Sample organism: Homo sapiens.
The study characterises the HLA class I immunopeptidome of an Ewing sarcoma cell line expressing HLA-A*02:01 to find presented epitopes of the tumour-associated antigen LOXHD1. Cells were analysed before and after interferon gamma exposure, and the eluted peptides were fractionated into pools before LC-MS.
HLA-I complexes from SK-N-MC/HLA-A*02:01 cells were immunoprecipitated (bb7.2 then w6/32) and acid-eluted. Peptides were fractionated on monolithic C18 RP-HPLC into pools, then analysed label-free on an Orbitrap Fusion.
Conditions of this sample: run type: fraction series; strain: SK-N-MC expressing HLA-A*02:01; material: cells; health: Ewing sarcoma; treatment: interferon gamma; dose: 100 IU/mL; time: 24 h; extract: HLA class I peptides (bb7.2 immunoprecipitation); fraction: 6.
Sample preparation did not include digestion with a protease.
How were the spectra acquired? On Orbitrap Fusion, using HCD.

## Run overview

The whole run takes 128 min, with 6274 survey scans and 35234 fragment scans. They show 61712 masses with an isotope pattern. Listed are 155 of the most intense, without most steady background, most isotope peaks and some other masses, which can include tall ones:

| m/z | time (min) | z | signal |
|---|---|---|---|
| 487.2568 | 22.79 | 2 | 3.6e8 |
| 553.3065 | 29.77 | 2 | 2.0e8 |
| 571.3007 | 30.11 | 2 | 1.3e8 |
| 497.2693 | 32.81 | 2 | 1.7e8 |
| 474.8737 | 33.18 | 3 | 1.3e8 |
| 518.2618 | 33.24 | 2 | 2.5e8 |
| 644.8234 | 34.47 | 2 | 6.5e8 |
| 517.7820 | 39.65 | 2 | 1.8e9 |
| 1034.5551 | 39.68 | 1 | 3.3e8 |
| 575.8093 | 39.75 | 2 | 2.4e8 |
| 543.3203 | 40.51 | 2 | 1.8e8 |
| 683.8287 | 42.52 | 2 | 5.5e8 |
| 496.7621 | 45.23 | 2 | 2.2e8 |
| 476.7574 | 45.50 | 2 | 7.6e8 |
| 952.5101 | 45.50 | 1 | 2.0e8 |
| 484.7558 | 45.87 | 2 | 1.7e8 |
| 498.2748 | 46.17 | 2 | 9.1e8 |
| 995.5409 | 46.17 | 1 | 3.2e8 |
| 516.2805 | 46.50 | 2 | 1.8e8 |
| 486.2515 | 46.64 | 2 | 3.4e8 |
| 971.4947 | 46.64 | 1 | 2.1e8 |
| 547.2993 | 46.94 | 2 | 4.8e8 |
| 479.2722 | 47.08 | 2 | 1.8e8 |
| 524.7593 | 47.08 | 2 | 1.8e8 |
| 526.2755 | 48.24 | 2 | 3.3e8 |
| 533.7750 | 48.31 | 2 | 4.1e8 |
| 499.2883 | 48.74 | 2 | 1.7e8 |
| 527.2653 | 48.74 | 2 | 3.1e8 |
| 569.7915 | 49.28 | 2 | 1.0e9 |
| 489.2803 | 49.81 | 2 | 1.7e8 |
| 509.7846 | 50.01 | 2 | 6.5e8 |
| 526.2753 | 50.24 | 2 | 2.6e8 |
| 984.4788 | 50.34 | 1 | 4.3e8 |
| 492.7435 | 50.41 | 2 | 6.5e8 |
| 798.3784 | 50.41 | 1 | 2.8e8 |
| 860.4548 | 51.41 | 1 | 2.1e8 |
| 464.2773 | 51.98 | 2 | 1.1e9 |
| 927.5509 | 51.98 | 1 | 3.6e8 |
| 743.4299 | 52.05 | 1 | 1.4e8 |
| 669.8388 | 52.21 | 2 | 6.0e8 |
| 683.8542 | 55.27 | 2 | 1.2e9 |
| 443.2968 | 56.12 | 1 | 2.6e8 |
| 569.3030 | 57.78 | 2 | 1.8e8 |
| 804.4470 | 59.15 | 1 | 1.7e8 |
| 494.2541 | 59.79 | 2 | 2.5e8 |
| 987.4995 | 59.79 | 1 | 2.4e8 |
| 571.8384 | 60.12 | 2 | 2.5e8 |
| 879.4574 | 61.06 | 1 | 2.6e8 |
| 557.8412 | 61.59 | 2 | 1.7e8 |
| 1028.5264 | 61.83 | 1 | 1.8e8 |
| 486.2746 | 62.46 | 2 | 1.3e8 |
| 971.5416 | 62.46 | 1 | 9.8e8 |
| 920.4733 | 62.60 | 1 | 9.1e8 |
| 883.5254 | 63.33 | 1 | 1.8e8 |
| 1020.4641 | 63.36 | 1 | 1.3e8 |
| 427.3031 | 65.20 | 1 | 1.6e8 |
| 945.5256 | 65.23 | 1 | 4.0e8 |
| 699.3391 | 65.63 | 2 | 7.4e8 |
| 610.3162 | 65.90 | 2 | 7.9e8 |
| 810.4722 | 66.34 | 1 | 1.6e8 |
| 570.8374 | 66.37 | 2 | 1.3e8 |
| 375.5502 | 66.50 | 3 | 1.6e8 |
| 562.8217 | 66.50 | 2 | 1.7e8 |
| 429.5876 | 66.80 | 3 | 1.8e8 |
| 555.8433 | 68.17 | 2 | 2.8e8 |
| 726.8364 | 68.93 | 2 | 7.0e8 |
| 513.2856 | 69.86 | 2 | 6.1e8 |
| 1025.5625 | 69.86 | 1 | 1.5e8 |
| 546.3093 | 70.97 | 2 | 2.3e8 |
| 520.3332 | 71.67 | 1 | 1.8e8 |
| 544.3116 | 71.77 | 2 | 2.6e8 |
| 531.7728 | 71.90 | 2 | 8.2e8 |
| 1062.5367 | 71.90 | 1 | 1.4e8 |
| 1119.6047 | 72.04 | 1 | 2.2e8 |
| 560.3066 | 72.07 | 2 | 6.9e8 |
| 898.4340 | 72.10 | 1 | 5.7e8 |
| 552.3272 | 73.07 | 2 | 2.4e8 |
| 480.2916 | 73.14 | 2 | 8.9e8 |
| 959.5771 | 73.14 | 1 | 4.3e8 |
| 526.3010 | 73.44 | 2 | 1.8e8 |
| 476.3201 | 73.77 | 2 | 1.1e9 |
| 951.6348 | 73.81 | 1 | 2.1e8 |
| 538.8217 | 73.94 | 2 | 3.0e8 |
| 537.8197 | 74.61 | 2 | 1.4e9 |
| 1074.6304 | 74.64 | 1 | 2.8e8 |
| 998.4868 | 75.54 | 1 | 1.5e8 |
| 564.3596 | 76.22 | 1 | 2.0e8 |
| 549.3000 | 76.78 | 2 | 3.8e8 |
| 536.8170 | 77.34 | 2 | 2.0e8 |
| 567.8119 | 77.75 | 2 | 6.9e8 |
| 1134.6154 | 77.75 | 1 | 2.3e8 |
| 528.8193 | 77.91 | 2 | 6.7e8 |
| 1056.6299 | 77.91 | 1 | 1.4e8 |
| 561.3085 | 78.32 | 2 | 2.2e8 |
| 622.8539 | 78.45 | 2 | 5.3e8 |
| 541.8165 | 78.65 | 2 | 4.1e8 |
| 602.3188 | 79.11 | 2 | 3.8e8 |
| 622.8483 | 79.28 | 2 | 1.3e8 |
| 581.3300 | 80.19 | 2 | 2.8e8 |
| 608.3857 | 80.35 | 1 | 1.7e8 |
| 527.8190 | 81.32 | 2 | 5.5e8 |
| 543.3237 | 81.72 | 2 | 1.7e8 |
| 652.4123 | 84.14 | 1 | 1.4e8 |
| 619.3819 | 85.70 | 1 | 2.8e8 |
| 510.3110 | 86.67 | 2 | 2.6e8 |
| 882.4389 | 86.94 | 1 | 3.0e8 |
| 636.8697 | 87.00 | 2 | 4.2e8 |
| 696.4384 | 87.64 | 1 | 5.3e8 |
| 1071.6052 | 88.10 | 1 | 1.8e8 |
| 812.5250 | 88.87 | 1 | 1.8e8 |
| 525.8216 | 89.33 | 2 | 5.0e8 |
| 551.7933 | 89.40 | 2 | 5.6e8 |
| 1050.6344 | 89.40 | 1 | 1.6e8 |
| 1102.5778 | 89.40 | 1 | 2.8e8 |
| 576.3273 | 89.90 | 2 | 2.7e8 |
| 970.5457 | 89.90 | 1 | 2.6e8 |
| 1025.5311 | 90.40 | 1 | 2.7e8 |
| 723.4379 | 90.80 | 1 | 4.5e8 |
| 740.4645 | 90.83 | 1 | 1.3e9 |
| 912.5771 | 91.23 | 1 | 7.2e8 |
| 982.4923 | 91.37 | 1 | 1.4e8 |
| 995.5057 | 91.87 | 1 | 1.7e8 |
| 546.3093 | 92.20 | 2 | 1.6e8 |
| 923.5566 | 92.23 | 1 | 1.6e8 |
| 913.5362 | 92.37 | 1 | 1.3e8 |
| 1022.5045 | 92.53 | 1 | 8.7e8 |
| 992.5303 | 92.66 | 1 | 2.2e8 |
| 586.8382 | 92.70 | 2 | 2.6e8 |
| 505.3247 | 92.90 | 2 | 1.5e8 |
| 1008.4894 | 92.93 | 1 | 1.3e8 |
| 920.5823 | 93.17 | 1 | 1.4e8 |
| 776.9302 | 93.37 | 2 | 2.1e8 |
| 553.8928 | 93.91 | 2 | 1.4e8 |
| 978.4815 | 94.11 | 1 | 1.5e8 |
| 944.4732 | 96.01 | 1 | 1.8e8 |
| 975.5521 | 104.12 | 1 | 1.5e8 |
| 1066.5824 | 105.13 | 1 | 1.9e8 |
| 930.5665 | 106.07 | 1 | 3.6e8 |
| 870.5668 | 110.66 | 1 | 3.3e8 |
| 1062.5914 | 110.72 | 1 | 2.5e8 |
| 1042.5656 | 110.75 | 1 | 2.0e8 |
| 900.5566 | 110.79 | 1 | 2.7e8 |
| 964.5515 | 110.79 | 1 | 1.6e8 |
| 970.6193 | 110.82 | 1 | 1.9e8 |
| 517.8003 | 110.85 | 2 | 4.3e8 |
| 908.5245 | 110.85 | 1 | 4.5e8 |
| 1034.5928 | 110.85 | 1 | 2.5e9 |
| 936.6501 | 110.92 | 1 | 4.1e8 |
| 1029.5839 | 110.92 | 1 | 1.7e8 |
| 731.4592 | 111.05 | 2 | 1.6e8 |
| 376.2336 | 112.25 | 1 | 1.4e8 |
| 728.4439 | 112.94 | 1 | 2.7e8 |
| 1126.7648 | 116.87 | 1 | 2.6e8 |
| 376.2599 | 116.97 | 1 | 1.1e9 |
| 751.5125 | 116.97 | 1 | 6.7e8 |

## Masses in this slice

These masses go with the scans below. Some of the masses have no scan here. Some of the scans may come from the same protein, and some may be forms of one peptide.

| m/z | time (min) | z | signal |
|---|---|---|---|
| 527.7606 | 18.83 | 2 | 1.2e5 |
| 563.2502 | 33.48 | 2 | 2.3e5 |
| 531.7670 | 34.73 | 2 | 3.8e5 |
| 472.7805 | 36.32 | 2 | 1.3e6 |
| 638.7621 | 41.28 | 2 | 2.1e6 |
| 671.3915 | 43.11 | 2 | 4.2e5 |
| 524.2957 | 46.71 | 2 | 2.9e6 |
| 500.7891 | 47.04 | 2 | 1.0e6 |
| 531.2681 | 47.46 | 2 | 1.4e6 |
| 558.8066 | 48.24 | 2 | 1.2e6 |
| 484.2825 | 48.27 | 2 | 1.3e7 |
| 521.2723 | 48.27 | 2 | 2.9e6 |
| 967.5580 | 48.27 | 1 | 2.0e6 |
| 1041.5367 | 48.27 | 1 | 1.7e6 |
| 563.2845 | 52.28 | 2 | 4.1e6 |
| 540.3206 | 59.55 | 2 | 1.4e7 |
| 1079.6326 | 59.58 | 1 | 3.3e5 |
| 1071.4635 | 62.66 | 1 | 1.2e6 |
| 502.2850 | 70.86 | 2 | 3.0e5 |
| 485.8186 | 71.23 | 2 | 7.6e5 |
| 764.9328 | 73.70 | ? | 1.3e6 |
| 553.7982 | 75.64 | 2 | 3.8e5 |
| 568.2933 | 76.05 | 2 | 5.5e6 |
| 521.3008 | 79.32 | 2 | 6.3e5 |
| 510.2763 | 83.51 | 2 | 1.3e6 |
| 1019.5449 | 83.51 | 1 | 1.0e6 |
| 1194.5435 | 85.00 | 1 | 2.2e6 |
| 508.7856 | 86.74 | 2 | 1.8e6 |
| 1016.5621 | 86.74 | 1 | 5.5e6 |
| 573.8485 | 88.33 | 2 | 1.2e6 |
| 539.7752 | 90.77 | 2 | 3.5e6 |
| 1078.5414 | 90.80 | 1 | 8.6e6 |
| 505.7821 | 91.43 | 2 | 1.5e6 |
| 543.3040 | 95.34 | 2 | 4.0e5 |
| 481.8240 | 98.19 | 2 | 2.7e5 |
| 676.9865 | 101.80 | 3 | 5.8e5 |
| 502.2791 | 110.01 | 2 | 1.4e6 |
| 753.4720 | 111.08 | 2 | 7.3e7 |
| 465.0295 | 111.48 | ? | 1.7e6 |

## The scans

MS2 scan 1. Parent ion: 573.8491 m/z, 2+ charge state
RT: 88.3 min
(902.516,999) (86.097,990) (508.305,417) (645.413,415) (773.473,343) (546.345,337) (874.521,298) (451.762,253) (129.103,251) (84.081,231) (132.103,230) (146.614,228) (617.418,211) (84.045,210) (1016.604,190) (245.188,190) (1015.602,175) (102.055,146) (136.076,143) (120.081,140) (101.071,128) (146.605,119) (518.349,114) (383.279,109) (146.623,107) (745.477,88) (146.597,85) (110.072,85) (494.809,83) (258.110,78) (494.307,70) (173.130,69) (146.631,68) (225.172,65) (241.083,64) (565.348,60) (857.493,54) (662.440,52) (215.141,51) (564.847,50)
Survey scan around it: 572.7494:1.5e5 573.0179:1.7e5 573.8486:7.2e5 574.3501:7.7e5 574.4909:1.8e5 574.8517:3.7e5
Hits:
  RLLYVQELL [almost certain, 99%]
Source protein: Actin-related protein 5 (ACTR5, Q9H9F9)
Explained peaks: imm E-H2O 84.045; imm L/I 86.097; imm Q 101.071; imm E 102.055; y1 132.103; imm Y 136.076; y2 245.188; internal-QE 258.110; b3 383.279; b7²⁺ 451.762; b8²⁺ 508.305; a4 518.349; b4 546.345; prec-H2O²⁺ 564.847; prec-H2O²⁺ iso1 565.348; a5 617.418; b5 645.413; a6 745.477; b6 773.473; a7 874.521; b7 902.516; b8 1015.602; b8 iso1 1016.604

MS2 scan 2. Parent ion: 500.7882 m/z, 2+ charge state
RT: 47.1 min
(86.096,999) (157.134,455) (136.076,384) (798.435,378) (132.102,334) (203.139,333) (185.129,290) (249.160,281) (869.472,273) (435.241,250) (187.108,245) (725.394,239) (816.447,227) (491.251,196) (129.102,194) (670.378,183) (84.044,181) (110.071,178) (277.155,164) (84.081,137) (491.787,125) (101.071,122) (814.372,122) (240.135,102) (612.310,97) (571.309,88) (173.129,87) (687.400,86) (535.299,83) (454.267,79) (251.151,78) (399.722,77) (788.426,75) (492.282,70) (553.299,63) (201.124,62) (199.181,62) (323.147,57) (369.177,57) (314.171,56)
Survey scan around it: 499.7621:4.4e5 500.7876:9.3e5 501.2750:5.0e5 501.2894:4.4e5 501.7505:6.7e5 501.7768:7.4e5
Hits:
  ALEKEVQAL [almost certain, 99%]
Source protein: TRIO and F-actin-binding protein (TRIOBP, Q9H2D6)
Explained peaks: imm E-H2O 84.044; imm K-NH3 84.081; imm L/I 86.096; imm Q 101.071; y1 132.102; a2 157.134; b2 185.129; y2 203.139; b5-H2O²⁺ 277.155; b3 314.171; b7²⁺ 399.722; b8²⁺ 435.241; prec-H2O²⁺ 491.787; b5-H2O 553.299; b5 571.309; b6 670.378; y6 687.400; b7 798.435; y7 816.447; b8 869.472

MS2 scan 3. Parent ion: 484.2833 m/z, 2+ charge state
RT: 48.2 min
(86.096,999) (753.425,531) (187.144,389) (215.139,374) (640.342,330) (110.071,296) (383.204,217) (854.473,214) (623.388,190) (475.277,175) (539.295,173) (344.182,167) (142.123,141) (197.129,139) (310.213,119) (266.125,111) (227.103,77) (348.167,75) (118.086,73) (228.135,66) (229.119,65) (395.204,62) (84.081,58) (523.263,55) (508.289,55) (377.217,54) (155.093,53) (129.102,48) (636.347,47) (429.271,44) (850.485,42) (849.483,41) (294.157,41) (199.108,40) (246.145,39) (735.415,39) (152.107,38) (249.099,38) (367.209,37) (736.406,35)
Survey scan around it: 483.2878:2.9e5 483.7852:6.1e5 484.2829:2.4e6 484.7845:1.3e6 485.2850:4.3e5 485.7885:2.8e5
Hits:
  ITLTGVHQV [almost certain, 99%]
Source protein: Calcyclin-binding protein (CACYBP, Q9HB71)
Explained peaks: imm L/I 86.096; imm H 110.071; y1 118.086; a2 187.144; b2-H2O 197.129; b2 215.139; y2-H2O 228.135; y2-NH3 229.119; y2 246.145; internal-HQ 266.125; internal-GVH 294.157; b3-H2O 310.213; y7²⁺ 377.217; y3 383.204; internal-TGVH 395.204; b4 429.271; prec-H2O²⁺ 475.277; y5 539.295; y6 640.342; y7-H2O 735.415; y7-NH3 736.406; y7 753.425; b8 850.485; y8 854.473

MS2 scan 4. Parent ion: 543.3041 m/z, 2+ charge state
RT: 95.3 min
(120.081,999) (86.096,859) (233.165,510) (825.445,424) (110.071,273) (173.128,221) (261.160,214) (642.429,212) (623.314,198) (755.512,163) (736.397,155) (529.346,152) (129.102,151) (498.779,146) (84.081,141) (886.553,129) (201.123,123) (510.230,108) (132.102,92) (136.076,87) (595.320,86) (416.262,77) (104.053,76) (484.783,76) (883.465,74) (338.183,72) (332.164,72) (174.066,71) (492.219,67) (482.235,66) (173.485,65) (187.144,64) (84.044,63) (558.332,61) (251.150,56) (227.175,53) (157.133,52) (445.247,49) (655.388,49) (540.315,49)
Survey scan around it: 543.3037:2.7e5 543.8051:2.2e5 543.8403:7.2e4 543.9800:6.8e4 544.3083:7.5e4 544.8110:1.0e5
Hits:
  FLGDLSHLLA [highly likely, 90%]
Source protein: ER lumen protein-retaining receptor 1 (KDELR1, P24390)
Explained peaks: imm L/I 86.096; imm H 110.071; imm F 120.081; internal-LL 227.175; a2 233.165; internal-HL 251.150; b2 261.160; internal-LSH 338.183; b9²⁺ 498.779; y5 540.315; y8 825.445; b8 883.465
Apparently also in the isolation window: SLMLLIRQL (2+, m/z 543.84): y1 132.102; b2 201.123; b3 332.164; y3 416.262; b4 445.247; y4 529.346; b5 558.332; y5 642.429; y6 755.512; y7 886.553

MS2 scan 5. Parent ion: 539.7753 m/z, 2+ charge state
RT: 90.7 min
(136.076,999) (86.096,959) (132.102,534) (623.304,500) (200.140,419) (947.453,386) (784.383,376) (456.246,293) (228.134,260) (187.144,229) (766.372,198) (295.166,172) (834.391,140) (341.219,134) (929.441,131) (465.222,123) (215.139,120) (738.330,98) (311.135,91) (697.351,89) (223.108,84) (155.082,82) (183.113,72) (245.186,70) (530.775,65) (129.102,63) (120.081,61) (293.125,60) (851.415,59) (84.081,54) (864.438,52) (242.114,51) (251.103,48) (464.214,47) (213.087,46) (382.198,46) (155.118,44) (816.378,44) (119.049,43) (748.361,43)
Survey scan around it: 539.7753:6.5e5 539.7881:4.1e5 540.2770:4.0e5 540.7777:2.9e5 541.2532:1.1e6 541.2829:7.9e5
Hits:
  NLLDPGSSYL [almost certain, 99%]
Source protein: PRKC apoptosis WT1 regulator protein (PAWR, Q96IZ0)
Explained peaks: imm L/I 86.096; y1 132.102; imm Y 136.076; internal-PG 155.082; a2 200.140; internal-DP 213.087; internal-SY-CO 223.108; b2 228.134; internal-PGS 242.114; internal-SY 251.103; y2 295.166; b3 341.219; y3 382.198; b4 456.246; prec-H2O²⁺ 530.775; y6 623.304; b7 697.351; y7 738.330; b8-H2O 766.372; b8 784.383; y8 851.415; b9-H2O 929.441; b9 947.453

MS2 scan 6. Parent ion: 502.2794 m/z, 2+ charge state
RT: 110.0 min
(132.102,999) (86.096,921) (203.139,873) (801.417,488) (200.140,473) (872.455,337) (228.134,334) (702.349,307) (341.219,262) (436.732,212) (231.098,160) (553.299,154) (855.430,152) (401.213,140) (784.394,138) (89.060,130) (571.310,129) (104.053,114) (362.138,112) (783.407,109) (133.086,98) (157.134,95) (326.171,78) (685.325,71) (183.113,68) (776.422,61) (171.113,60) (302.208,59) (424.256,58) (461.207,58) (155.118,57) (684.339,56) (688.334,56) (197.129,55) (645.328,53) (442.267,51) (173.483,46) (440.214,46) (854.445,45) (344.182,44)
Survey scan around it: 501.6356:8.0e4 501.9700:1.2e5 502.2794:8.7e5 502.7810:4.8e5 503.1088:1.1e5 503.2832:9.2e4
Hits:
  NLITEMVAL [almost certain, 99%]
Source protein: Splicing factor 1 (SF1, Q15637)
Explained peaks: imm L/I 86.096; imm M 104.053; y1 132.102; internal-VA 171.113; a2 200.140; y2 203.139; b2 228.134; internal-TE 231.098; y3 302.208; internal-ITE-H2O 326.171; b3 341.219; internal-ITE 344.182; internal-TEM 362.138; b4-H2O 424.256; b4 442.267; internal-TEMV 461.207; b5-H2O 553.299; b5 571.310; y6-H2O 645.328; b6-H2O 684.339; b6-NH3 685.325; b6 702.349; y7 776.422; b7-H2O 783.407; b7-NH3 784.394; b7 801.417; b8-H2O 854.445; b8-NH3 855.430; b8 872.455

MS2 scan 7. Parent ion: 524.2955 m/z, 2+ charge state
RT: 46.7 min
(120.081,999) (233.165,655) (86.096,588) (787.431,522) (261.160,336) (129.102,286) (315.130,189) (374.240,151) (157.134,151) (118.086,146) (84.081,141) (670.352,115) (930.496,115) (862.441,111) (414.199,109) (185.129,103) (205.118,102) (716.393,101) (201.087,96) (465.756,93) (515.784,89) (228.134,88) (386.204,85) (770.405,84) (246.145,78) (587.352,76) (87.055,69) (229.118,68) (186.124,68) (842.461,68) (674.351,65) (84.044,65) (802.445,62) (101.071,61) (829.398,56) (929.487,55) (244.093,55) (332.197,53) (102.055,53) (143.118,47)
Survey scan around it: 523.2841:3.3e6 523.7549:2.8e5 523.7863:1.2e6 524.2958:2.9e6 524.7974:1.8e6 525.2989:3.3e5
Hits:
  FLAENVKQV [highly likely, 90%]
  FLADNLKQV [less likely, 10%]
Source protein: Neutral amino acid uniporter 4 (SLC36A4, Q6YBV0)
Explained peaks (best match): imm E-H2O 84.044; imm K-NH3 84.081; imm L/I 86.096; imm N 87.055; imm Q 101.071; imm E 102.055; y1 118.086; imm F 120.081; internal-LA-CO 157.134; internal-LA 185.129; internal-AE 201.087; y2-H2O 228.134; y2-NH3 229.118; a2 233.165; internal-EN 244.093; y2 246.145; b2 261.160; internal-AEN 315.130; b3 332.197; y3 374.240; internal-AENV 414.199; b8²⁺ 465.756; prec-NH3²⁺ 515.784; y5 587.352; b6 674.351; y6 716.393; y7-NH3 770.405; y7 787.431; b7 802.445; b8 930.496

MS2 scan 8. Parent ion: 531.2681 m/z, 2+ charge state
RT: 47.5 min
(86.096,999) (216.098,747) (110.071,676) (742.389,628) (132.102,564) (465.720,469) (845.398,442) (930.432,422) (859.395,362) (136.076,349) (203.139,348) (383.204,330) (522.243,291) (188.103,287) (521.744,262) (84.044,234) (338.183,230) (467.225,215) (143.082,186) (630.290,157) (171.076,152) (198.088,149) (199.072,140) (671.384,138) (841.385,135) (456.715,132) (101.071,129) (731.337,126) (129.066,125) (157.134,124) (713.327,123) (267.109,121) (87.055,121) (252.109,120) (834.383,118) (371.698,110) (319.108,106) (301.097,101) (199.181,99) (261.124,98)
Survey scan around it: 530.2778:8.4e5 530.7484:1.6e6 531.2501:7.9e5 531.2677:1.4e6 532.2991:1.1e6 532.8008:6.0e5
Hits:
  SLHEYTQAI [almost certain, 99%]
Source protein: Mitogen-activated protein kinase 7 (MAPK7, Q13164)
Explained peaks: imm E-H2O 84.044; imm L/I 86.096; imm Q 101.071; imm H 110.071; y1 132.102; imm Y 136.076; y2 203.139; internal-HE 267.109; b3 338.183; b8-H2O²⁺ 456.715; b8²⁺ 465.720; b4 467.225; b5 630.290; b6-H2O 713.327; b6 731.337; b7-H2O 841.385; b7 859.395; b8 930.432
Apparently also in the isolation window: NTCPYVHNI (2+, m/z 530.75): b2 216.098; b3 319.108; y3 383.204; y6 742.389; y7 845.398

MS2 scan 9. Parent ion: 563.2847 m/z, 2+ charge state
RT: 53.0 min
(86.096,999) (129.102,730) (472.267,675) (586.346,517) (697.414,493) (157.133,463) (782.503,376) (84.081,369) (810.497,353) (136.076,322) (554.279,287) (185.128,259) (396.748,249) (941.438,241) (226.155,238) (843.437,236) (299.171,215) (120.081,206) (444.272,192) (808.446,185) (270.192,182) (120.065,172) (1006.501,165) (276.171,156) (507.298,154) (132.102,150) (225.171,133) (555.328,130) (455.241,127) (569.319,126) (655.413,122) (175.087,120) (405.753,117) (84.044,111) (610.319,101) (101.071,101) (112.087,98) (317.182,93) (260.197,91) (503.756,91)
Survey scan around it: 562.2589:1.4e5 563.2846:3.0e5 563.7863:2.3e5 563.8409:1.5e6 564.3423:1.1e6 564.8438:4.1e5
Hits:
  ALCDIKQAYT [highly likely, 90%]
Source protein: Proteasome subunit alpha type-4 (PSMA4, P25789)
Explained peaks: imm Q-NH3 84.044; imm K-NH3 84.081; imm L/I 86.096; imm Q 101.071; y1 120.065; imm Y 136.076; a2 157.133; b2 185.128; b9²⁺ 503.756; prec-H2O²⁺ 554.279; y5 610.319; b8 843.437; y8 941.438; b9 1006.501

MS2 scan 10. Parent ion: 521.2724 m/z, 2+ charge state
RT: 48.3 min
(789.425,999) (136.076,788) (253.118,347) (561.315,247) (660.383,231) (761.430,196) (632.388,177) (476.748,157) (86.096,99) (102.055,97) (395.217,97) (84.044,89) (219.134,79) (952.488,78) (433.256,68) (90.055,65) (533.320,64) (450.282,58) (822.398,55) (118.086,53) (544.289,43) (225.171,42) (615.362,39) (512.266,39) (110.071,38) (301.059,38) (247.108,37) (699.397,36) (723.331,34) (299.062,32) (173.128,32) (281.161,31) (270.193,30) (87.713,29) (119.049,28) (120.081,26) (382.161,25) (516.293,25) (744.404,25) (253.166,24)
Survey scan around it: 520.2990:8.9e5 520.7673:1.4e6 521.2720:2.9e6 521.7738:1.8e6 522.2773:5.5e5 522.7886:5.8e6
Hits:
  RLYQVEYA [almost certain, 99%]
Source protein: Proteasome subunit alpha type-4 (PSMA4, P25789) (or a close relative)
Explained peaks: imm E-H2O 84.044; imm L/I 86.096; y1 90.055; imm E 102.055; imm Y 136.076; y2 253.118; b2-NH3 253.166; b2 270.193; b4²⁺ 281.161; y3 382.161; b6²⁺ 395.217; b3 433.256; b7²⁺ 476.748; prec-H2O²⁺ 512.266; a4 533.320; b4-NH3 544.289; b4 561.315; a5 632.388; b5 660.383; a6 761.430; b6 789.425; b7 952.488

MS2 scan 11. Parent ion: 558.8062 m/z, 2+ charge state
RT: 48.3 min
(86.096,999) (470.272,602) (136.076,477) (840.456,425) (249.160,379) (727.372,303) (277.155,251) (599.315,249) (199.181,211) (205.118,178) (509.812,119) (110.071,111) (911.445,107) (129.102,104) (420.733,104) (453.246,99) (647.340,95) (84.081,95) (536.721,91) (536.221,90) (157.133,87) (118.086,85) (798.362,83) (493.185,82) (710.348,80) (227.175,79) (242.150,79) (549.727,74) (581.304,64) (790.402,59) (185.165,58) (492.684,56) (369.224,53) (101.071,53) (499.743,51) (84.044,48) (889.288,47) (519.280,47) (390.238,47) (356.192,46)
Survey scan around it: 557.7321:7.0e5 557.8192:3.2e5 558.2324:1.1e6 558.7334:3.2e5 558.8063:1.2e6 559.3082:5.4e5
Hits:
  YLLQEPPRT [almost certain, 99%]
Source protein: PRKC apoptosis WT1 regulator protein (PAWR, Q96IZ0)
Explained peaks: imm E-H2O 84.044; imm L/I 86.096; imm Q 101.071; imm Y 136.076; internal-LL-CO 199.181; internal-LL 227.175; internal-LQ 242.150; a2 249.160; b2 277.155; y3-NH3 356.192; b3 390.238; y7²⁺ 420.733; y4-NH3 453.246; y4 470.272; y5-H2O 581.304; y5 599.315; b5 647.340; y6-NH3 710.348; y6 727.372; y7 840.456

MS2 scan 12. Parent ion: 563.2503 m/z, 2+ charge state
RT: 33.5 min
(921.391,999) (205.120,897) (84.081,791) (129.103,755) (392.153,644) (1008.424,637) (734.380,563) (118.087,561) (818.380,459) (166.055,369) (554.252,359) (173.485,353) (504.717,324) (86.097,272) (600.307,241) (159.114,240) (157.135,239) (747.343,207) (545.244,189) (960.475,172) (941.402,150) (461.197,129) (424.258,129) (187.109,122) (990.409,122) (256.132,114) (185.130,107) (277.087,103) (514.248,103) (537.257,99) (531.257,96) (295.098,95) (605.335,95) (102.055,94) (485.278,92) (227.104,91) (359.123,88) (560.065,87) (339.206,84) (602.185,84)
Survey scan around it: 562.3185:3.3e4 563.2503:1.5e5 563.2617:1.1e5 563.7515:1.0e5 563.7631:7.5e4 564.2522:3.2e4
Hits:
  KLNEDM[Oxidation]ACSV [almost certain, 99%]
Source protein: Proteasome subunit alpha type-4 (PSMA4, P25789)
Explained peaks: imm K-NH3 84.081; imm L/I 86.097; imm E 102.055; y1 118.087; y2-H2O 187.109; y2 205.120; b3-NH3 339.206; internal-NED 359.123; b8²⁺ 461.197; b4 485.278; b9²⁺ 504.717; prec-CH4SO²⁺ 531.257; prec-H2O²⁺ 554.252; b5 600.307; b6 747.343; b7 818.380; b8 921.391; b9-H2O 990.409; b9 1008.424

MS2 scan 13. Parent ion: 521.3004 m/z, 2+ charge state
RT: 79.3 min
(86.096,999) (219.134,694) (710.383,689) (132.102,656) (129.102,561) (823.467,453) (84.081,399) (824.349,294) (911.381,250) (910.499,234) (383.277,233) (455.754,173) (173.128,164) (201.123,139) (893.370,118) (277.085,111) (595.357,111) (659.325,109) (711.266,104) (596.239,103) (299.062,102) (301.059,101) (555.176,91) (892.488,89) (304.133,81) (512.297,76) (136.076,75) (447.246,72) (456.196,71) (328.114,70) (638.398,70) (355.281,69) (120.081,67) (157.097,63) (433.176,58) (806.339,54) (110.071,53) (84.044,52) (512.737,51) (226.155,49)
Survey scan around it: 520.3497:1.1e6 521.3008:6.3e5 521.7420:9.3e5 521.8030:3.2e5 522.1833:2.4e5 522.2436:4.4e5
Hits:
  RLIPDDLSL [almost certain, 99%]
Source protein: NFATC2-interacting protein (NFATC2IP, Q8NCF5)
Explained peaks: imm L/I 86.096; y1 132.102; y2-H2O 201.123; y2 219.134; internal-PDD 328.114; a3 355.281; b3 383.277; y4 447.246; b8²⁺ 455.754; prec-H2O²⁺ 512.297; b5 595.357; y6 659.325; b6 710.383; b7 823.467; b8-H2O 892.488; b8 910.499

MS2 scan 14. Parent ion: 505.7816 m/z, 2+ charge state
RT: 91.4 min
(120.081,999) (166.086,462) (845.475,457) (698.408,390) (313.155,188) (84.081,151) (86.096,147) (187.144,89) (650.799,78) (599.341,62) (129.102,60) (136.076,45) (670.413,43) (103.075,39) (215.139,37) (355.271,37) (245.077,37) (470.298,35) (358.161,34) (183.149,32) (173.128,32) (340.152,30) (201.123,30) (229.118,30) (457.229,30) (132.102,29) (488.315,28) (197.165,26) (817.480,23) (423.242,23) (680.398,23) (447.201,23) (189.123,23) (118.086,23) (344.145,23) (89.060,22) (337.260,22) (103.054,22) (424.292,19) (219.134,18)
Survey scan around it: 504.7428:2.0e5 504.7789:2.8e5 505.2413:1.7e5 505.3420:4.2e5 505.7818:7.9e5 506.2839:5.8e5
Hits:
  KLLDEVFF [almost certain, 99%]
Source protein: Proteasome subunit alpha type-4 (PSMA4, P25789)
Explained peaks: imm K-NH3 84.081; imm L/I 86.096; imm F 120.081; y1 166.086; internal-LD-CO 201.123; internal-LD 229.118; internal-DE 245.077; y2 313.155; b3-H2O 337.260; internal-LDE-H2O 340.152; internal-DEV 344.145; b3 355.271; internal-LDE 358.161; b7²⁺ 423.242; internal-LDEV 457.229; b4 470.298; b5 599.341; a6 670.413; b6-H2O 680.398; b6 698.408; a7 817.480; b7 845.475

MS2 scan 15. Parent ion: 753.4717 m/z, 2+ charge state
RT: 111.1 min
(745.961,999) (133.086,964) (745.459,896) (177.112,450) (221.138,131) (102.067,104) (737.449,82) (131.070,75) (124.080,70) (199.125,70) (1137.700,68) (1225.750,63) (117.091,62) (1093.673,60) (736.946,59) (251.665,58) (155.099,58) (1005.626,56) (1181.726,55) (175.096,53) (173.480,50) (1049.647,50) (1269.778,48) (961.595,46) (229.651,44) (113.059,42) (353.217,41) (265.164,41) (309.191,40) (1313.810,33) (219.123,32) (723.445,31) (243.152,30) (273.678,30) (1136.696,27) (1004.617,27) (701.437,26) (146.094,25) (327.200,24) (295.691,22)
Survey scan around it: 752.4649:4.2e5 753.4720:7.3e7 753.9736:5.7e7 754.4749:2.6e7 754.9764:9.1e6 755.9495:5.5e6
Hits: unknown

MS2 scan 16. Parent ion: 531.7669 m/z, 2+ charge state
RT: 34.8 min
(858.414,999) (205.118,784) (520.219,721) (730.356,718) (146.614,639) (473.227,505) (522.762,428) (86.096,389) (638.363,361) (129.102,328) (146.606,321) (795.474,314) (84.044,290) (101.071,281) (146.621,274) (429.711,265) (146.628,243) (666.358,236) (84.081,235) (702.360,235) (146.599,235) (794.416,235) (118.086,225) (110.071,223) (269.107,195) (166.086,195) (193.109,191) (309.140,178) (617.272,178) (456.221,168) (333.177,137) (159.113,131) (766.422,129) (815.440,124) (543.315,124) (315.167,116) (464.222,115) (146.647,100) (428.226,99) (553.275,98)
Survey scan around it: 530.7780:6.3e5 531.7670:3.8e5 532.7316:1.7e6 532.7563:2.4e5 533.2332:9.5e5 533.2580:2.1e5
Hits:
  RM[Oxidation]SEPLQSV [almost certain, 99%]
Source protein: NFATC2-interacting protein (NFATC2IP, Q8NCF5)
Explained peaks: imm E-H2O 84.044; imm L/I 86.096; imm Q 101.071; y1 118.086; y2 205.118; b5²⁺ 309.140; y3-H2O 315.167; y3 333.177; b7²⁺ 429.711; b4-CH4SO 456.221; b8-H2O²⁺ 464.222; b8²⁺ 473.227; b4 520.219; prec-H2O²⁺ 522.762; y5 543.315; b5-CH4SO 553.275; b5 617.272; b6-CH4SO 666.358; a6 702.360; b6 730.356; b7-CH4SO 794.416; b7 858.414

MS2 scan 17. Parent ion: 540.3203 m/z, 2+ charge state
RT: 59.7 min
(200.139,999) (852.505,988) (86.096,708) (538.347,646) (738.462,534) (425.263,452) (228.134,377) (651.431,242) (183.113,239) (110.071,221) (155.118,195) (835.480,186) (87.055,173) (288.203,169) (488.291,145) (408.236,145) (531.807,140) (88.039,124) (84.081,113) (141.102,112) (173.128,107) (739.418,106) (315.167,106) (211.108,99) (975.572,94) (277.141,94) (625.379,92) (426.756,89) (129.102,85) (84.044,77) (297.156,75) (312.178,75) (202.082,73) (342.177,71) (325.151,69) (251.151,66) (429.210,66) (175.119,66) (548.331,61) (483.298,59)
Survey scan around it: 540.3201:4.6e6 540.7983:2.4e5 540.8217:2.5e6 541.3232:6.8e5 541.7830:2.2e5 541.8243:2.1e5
Hits:
  NLNSIIHRL [almost certain, 99%]
Source protein: Homeobox protein cut-like 1 (CUX1, P39880)
Explained peaks: imm L/I 86.096; a1 87.055; imm H 110.071; a2 200.139; internal-NS 202.082; b2-NH3 211.108; b2 228.134; internal-IH 251.151; y2 288.203; internal-LNS-H2O 297.156; internal-LNS 315.167; b3-NH3 325.151; b3 342.177; y3-NH3 408.236; y3 425.263; y7²⁺ 426.756; b4 429.210; y8²⁺ 483.298; prec-NH3²⁺ 531.807; y4 538.347; y5 651.431; y6 738.462; y7-NH3 835.480; y7 852.505

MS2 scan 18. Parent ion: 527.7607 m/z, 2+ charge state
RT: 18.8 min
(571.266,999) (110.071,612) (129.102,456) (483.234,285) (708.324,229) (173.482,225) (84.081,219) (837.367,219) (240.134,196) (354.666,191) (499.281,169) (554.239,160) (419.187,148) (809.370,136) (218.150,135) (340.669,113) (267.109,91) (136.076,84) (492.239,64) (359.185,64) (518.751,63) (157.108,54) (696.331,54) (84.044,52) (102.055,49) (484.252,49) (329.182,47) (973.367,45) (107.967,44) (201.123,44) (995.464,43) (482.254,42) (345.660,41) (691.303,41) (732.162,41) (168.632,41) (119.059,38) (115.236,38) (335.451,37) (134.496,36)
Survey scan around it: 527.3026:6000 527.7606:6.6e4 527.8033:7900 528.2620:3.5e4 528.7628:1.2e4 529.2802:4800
Hits:
  RMAPDHEKA [almost certain, 98%]
Source protein: DnaJ homolog subfamily C member 7 (DNAJC7, Q99615)
Explained peaks: imm E-H2O 84.044; imm K-NH3 84.081; imm E 102.055; imm H 110.071; y2-NH3 201.123; y2 218.150; internal-HE 267.109; y3-H2O 329.182; b6-H2O²⁺ 345.660; b6²⁺ 354.666; b3 359.185; b7²⁺ 419.187; b8²⁺ 483.234; y4 484.252; prec-H2O²⁺ 518.751; b5-NH3 554.239; b5 571.266; b6-NH3 691.303; y6 696.331; b6 708.324; a7 809.370; b7 837.367

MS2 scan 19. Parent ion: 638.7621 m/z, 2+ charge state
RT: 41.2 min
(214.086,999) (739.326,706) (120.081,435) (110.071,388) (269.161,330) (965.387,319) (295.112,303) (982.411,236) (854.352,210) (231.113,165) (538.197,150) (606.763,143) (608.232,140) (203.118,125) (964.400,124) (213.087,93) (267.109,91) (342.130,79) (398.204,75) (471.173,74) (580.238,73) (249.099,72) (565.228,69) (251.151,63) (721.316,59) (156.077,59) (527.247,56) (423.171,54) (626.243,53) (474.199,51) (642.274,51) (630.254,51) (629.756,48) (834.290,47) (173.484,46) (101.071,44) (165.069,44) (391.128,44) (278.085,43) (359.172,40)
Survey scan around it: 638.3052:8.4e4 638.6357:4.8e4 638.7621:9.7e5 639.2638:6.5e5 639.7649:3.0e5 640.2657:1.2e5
Hits:
  FM[Oxidation]QDPDEEHL [almost certain, 99%]
Source protein: PDZ and LIM domain protein 7 (PDLIM7, Q9NR12)
Explained peaks: imm Q 101.071; imm H 110.071; imm F 120.081; internal-DP 213.087; b2-CH4SO 231.113; internal-EH-H2O 249.099; y2-H2O 251.151; internal-EH 267.109; y2 269.161; b2 295.112; internal-PDE 342.130; b3-CH4SO 359.172; internal-M[Oxidation]QD 391.128; y3 398.204; b3 423.171; internal-PDEE 471.173; b4-CH4SO 474.199; y4 527.247; b4 538.197; y9²⁺ 565.228; prec-CH4SO²⁺ 606.763; internal-PDEEH 608.232; prec-H2O²⁺ 629.756; prec-NH3²⁺ 630.254; y5 642.274; y6-H2O 721.316; y6 739.326; y7 854.352; y8-H2O 964.400; y8-NH3 965.387; y8 982.411

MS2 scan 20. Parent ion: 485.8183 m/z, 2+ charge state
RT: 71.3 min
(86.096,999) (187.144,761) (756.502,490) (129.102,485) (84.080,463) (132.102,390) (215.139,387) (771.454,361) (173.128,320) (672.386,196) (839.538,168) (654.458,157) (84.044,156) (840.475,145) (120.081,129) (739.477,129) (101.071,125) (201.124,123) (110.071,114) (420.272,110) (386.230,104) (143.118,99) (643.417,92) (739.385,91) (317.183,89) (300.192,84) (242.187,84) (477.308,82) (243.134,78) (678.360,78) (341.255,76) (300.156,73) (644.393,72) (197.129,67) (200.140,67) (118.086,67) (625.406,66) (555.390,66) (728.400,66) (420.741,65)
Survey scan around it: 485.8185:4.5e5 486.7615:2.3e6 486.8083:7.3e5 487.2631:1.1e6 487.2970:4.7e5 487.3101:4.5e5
Hits:
  TLLKVVGQL [almost certain, 99%]
Source protein: PRKC apoptosis WT1 regulator protein (PAWR, Q96IZ0)
Explained peaks: imm Q-NH3 84.044; imm K-NH3 84.080; imm L/I 86.096; imm Q 101.071; y1 132.102; a2 187.144; b2-H2O 197.129; b2 215.139; internal-LK 242.187; y2-NH3 243.134; y3-NH3 300.156; y3 317.183; internal-LKV 341.255; b8²⁺ 420.272; prec-NH3²⁺ 477.308; b5 555.390; y6 643.417; b6 654.458; y7-NH3 739.477; y7 756.502; b8 839.538

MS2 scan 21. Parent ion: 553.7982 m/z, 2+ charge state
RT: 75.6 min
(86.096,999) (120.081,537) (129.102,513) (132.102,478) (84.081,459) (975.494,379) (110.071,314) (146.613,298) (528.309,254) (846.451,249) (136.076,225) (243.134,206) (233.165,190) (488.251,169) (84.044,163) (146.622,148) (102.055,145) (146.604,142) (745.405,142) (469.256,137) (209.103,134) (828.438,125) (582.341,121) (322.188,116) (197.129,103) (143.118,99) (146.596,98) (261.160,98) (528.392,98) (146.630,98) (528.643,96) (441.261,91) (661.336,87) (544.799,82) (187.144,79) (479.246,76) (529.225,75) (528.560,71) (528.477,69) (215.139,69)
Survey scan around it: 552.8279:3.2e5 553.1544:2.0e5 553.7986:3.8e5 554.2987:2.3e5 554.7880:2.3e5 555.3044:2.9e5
Hits:
  FLAHIYTEL [almost certain, 99%]
Source protein: Cell division cycle protein 23 homolog (CDC23, Q9UJX2)
Explained peaks: imm E-H2O 84.044; imm L/I 86.096; imm E 102.055; imm H 110.071; imm F 120.081; y1 132.102; imm Y 136.076; internal-AH 209.103; a2 233.165; y2-H2O 243.134; b2 261.160; internal-LAH 322.188; a4 441.261; b4 469.256; b8-H2O²⁺ 479.246; b8²⁺ 488.251; b5 582.341; b6 745.405; b7-H2O 828.438; b7 846.451; b8 975.494

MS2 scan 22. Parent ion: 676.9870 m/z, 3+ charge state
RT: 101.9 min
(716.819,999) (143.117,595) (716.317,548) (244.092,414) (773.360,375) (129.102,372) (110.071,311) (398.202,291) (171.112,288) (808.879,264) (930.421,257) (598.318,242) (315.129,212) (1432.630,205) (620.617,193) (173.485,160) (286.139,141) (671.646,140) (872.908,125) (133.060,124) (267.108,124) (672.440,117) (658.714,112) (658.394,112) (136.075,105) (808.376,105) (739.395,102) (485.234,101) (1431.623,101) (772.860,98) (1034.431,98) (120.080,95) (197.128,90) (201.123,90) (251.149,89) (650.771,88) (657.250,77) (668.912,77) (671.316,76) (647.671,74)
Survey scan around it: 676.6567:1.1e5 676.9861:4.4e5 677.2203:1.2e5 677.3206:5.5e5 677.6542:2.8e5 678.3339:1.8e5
Hits: unassigned

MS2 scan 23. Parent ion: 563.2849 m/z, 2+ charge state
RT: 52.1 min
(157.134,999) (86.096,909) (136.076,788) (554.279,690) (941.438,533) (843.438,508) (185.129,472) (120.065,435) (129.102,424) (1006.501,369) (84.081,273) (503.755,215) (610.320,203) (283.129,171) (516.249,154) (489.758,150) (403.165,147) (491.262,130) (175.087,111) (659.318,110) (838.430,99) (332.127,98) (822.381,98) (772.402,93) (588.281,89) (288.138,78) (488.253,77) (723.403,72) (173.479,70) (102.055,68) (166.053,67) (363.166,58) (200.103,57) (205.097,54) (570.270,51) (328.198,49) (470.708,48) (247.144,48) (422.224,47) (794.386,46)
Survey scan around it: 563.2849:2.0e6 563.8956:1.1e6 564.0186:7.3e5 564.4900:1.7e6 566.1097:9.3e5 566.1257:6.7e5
Same precursor as scan 9. Recurring here: scan 9's b2, b8, b9, b9²⁺, y1, y5 and y8.
Hits:
  ALCDIKQAYT [almost certain, 99%]
Source protein: Proteasome subunit alpha type-4 (PSMA4, P25789)
Explained peaks: imm K-NH3 84.081; imm L/I 86.096; y1-H2O 102.055; y1 120.065; imm Y 136.076; a2 157.134; b2 185.129; internal-QA 200.103; y2 283.129; b3 288.138; internal-KQA 328.198; internal-LCD 332.127; internal-QAY 363.166; b4 403.165; b8²⁺ 422.224; a5 488.253; internal-KQAY 491.262; b9²⁺ 503.755; b5 516.249; prec-H2O²⁺ 554.279; y5 610.320; y6 723.403; b7 772.402; y7 838.430; b8 843.438; y8 941.438; b9 1006.501

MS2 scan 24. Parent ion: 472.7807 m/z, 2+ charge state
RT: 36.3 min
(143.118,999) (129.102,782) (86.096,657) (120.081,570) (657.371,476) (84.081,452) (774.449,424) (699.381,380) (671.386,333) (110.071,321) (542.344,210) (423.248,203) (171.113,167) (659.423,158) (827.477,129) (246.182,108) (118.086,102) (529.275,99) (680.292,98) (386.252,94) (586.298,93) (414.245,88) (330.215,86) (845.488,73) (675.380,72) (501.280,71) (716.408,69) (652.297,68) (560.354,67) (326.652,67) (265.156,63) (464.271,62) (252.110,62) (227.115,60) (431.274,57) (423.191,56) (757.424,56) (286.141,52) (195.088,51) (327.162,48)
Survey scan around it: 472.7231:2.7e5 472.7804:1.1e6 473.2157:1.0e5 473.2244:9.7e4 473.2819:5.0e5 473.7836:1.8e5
Hits:
  GLDSRGLKV [almost certain, 99%]
Source protein: Heterogeneous nuclear ribonucleoprotein U-like protein 2 (HNRNPUL2, Q1KMD3)
Explained peaks: imm K-NH3 84.081; imm L/I 86.096; y1 118.086; a2 143.118; b2 171.113; y2 246.182; b3 286.141; y6²⁺ 330.215; b8²⁺ 414.245; prec-NH3²⁺ 464.271; a5 501.280; b5 529.275; b6 586.298; y6 659.423; a7 671.386; b7 699.381; y7-NH3 757.424; y7 774.449; b8 827.477

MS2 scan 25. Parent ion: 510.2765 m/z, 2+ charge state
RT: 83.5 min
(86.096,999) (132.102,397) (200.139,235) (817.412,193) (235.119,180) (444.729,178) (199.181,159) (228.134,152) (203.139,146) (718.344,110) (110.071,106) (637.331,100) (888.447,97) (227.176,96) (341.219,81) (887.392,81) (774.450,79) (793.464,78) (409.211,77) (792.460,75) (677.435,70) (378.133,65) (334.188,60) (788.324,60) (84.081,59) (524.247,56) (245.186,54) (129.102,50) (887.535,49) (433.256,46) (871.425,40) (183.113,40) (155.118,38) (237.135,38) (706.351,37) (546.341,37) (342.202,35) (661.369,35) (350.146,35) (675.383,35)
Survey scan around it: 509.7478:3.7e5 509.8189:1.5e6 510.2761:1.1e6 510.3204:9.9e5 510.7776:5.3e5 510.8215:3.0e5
Against scan 6, this peptide measures about 15.99 Da heavier. Shared peaks include scan 6's b2, b3, y1 and y2. Moved by the same mass: that scan's b6 to 718.344, b7 to 817.412, b8 to 888.447.
Hits:
  NLITEM[Oxidation]VAL [almost certain, 99%]
Source protein: Splicing factor 1 (SF1, Q15637)
Explained peaks: imm L/I 86.096; y1 132.102; a2 200.139; y2 203.139; b2 228.134; b3 341.219; internal-TEM[Oxidation] 378.133; b6 718.344; b7 817.412; b8-NH3 871.425; b8 888.447
Apparently also in the isolation window: ILDPHVVLL (2+, m/z 509.82): b2 227.176; y2 245.186; b3 342.202; b6 675.383; y6 677.435; b7 774.450; y7 792.460; b8 887.535

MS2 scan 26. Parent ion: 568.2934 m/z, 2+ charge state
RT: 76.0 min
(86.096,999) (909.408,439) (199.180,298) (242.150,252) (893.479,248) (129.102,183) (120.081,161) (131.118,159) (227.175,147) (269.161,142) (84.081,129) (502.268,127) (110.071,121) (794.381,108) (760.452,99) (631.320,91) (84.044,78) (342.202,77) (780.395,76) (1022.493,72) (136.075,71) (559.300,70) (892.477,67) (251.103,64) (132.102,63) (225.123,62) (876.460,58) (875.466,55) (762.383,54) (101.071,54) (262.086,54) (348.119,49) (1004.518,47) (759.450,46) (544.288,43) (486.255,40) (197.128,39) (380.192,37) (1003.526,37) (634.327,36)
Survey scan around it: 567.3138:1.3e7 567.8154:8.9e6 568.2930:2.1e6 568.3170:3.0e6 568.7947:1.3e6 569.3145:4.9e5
Hits:
  LLDYSFQHL [almost certain, 99%]
Source protein: Actin-related protein 5 (ACTR5, Q9H9F9)
Explained peaks: imm Q-NH3 84.044; imm L/I 86.096; imm Q 101.071; imm H 110.071; imm F 120.081; y1 132.102; imm Y 136.075; a2 199.180; b2 227.175; internal-YS 251.103; y2 269.161; b3 342.202; y3-NH3 380.192; y4 544.288; y5 631.320; y6 794.381; y7 909.408; y8 1022.493

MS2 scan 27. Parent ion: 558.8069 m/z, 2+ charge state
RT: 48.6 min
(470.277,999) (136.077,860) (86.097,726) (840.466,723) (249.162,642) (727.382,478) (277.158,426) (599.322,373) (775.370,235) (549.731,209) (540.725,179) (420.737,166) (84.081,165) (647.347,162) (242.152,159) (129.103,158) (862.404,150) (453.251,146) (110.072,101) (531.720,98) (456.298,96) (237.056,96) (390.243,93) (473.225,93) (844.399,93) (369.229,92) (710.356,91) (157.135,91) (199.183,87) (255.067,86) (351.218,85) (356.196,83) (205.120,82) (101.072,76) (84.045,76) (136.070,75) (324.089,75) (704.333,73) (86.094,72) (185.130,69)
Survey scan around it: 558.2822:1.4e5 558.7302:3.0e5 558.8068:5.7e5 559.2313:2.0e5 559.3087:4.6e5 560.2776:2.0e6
The same precursor as scan 11 and at about the same time. Recurring here: scan 11's b2, b3, b5, y4, y5, y6, y7 and y7²⁺.
Hits:
  YLLQEPPRT [almost certain, 99%]
Source protein: PRKC apoptosis WT1 regulator protein (PAWR, Q96IZ0)
Explained peaks: imm E-H2O 84.045; imm L/I 86.097; imm Q 101.072; imm Y 136.077; internal-LQ 242.152; a2 249.162; b2 277.158; internal-PPR 351.218; y3-NH3 356.196; b3 390.243; y7²⁺ 420.737; y4-NH3 453.251; y4 470.277; y5 599.322; b5 647.347; y6-NH3 710.356; y6 727.382; y7 840.466

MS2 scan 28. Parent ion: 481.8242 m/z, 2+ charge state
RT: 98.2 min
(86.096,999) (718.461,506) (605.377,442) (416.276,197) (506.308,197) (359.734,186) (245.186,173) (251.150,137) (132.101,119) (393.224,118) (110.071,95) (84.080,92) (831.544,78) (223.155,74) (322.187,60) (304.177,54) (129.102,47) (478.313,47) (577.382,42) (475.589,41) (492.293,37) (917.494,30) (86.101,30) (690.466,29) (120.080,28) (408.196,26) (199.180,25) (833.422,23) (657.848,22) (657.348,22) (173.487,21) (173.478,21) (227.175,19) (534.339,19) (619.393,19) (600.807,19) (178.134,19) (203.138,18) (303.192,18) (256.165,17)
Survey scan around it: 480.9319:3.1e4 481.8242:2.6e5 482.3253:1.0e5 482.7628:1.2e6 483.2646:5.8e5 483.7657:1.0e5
Hits:
  HLAAIVILL [almost certain, 99%]
Source protein: ER lumen protein-retaining receptor 2 (KDELR2, P33947)
Explained peaks: imm L/I 86.096; imm H 110.071; y1 132.101; a2 223.155; y2-H2O 227.175; y2 245.186; b2 251.150; internal-LAA 256.165; b6²⁺ 303.192; b3-H2O 304.177; b3 322.187; b7²⁺ 359.734; b4 393.224; b8²⁺ 416.276; a5 478.313; b5 506.308; a6 577.382; b6 605.377; a7 690.466; b7 718.461; b8 831.544

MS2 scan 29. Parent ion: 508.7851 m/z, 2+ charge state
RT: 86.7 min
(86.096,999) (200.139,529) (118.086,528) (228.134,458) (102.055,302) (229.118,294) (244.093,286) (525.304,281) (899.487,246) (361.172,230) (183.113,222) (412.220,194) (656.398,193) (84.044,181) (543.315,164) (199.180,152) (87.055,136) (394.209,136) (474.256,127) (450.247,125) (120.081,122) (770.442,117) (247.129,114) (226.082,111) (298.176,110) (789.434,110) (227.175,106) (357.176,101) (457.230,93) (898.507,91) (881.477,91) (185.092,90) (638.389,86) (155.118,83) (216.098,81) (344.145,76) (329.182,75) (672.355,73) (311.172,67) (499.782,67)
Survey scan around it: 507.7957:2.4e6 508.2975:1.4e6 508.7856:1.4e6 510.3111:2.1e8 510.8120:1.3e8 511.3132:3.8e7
Hits:
  NLTTIINEV [almost certain, 99%]
Source protein: SCAN domain-containing protein 3 (SCAND3, Q6R2W3)
Explained peaks: imm E-H2O 84.044; imm L/I 86.096; a1 87.055; imm E 102.055; y1 118.086; internal-II-CO 199.180; a2 200.139; internal-NE-CO 216.098; internal-NE-H2O 226.082; internal-II 227.175; b2 228.134; y2-H2O 229.118; internal-NE 244.093; y2 247.129; b3-H2O 311.172; b3 329.182; y3-NH3 344.145; internal-INE 357.176; y3 361.172; b4-H2O 412.220; y4-NH3 457.230; y4 474.256; prec-H2O²⁺ 499.782; b5-H2O 525.304; b5 543.315; b6-H2O 638.389; b6 656.398; b7 770.442; y7 789.434; b8-H2O 881.477; b8 899.487

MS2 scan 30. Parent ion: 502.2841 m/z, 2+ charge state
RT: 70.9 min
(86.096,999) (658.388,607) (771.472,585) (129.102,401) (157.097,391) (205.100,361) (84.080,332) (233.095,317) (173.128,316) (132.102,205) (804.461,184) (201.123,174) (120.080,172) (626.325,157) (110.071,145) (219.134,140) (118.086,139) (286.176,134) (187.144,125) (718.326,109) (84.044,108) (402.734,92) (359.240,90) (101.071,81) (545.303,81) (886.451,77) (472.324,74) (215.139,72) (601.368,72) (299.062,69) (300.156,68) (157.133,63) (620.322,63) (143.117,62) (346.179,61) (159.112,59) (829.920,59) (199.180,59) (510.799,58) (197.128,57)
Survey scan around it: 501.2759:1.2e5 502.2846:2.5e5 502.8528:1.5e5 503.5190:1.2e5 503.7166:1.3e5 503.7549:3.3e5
Hits: unknown

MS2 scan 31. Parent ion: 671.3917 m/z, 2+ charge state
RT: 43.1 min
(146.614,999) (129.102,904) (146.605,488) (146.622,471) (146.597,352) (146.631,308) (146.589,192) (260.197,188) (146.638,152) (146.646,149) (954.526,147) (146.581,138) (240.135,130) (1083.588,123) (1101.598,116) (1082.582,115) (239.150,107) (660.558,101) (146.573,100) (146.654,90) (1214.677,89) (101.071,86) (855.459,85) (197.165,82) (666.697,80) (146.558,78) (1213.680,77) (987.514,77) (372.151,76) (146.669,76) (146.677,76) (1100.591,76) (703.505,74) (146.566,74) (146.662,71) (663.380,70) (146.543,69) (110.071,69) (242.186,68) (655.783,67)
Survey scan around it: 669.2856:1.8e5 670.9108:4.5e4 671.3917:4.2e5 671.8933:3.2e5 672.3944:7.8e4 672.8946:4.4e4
Hits:
  KLLENEQVQKL [highly likely, 90%]
Source protein: GRIP and coiled-coil domain-containing protein 2 (GCC2, Q8IWJ2)
Explained peaks: imm Q 101.071; b2 242.186; y2 260.197; b7 855.459; b8 954.526; y8 987.514; b9 1082.582; b9 iso1 1083.588; y9 1100.591; y10 1213.680; y10 iso1 1214.677

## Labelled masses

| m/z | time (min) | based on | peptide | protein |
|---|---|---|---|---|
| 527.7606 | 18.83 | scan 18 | RMAPDHEKA | DNAJC7 |
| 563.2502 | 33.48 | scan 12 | KLNEDM[Oxidation]ACSV | PSMA4 |
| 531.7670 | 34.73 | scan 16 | RM[Oxidation]SEPLQSV | NFATC2IP |
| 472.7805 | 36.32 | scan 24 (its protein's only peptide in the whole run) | GLDSRGLKV | HNRNPUL2 (rests on one peptide) |
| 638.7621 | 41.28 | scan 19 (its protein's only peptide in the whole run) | FM[Oxidation]QDPDEEHL | PDLIM7 (rests on one peptide) |
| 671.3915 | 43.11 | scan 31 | KLLENEQVQKL | GCC2 |
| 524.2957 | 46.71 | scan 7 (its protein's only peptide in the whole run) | FLAENVKQV | SLC36A4 (rests on one peptide) |
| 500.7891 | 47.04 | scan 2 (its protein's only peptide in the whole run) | ALEKEVQAL | TRIOBP (rests on one peptide) |
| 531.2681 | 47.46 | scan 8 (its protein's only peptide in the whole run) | SLHEYTQAI | MAPK7 (rests on one peptide) |
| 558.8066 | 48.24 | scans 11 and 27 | YLLQEPPRT | PAWR |
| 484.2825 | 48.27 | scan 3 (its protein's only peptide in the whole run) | ITLTGVHQV | CACYBP (rests on one peptide) |
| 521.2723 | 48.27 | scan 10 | RLYQVEYA | PSMA4 (or a close relative) |
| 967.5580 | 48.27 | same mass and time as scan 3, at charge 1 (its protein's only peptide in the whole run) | ITLTGVHQV | CACYBP (rests on one peptide) |
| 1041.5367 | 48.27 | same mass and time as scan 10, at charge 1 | RLYQVEYA | PSMA4 (or a close relative) |
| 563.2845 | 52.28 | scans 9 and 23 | ALCDIKQAYT | PSMA4 |
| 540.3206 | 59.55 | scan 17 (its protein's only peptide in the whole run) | NLNSIIHRL | CUX1 (rests on one peptide) |
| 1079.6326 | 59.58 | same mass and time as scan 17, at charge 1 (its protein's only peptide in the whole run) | NLNSIIHRL | CUX1 (rests on one peptide) |
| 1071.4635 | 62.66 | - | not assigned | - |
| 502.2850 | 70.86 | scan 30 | not assigned | - |
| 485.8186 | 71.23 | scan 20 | TLLKVVGQL | PAWR |
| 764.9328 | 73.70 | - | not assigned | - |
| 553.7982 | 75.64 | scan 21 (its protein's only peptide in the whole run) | FLAHIYTEL | CDC23 (rests on one peptide) |
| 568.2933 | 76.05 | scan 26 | LLDYSFQHL | ACTR5 |
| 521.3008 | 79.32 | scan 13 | RLIPDDLSL | NFATC2IP |
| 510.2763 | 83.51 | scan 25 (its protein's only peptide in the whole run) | NLITEM[Oxidation]VAL | SF1 (rests on one peptide) |
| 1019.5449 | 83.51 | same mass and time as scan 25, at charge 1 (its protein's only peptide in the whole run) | NLITEM[Oxidation]VAL | SF1 (rests on one peptide) |
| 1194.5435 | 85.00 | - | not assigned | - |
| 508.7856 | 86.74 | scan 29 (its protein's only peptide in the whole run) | NLTTIINEV | SCAND3 (rests on one peptide) |
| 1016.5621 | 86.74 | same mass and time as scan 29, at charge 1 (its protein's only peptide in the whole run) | NLTTIINEV | SCAND3 (rests on one peptide) |
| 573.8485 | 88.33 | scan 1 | RLLYVQELL | ACTR5 |
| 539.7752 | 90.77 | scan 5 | NLLDPGSSYL | PAWR |
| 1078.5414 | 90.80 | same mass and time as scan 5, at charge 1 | NLLDPGSSYL | PAWR |
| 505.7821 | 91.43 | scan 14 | KLLDEVFF | PSMA4 |
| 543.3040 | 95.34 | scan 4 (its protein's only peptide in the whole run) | FLGDLSHLLA | KDELR1 (rests on one peptide) |
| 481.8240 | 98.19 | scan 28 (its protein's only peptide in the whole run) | HLAAIVILL | KDELR2 (rests on one peptide) |
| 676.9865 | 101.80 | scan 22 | not assigned | - |
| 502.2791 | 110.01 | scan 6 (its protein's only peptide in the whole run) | NLITEMVAL | SF1 (rests on one peptide) |
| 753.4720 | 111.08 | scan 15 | not assigned | - |
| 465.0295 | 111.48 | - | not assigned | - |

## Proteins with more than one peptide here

- Scans 1 and 26: 2 peptides of Actin-related protein 5 (ACTR5, Q9H9F9). These scans cover residues 112-120 and 326-334 of its 607 residues.
- Scans 5, 11, 20 and 27: 3 peptides of PRKC apoptosis WT1 regulator protein (PAWR, Q96IZ0). These scans cover residues 205-221 and 330-338 of its 340 residues.
- Scans 9, 10, 12, 14 and 23: 4 peptides of Proteasome subunit alpha type-4 (PSMA4, P25789). These scans cover residues 17-24, 54-61, 67-76 and 113-122 of its 261 residues. 1 of the peptides could also come from a close relative.
- Scans 13 and 16: 2 peptides of NFATC2-interacting protein (NFATC2IP, Q8NCF5). These scans cover residues 135-143 and 281-289 of its 419 residues.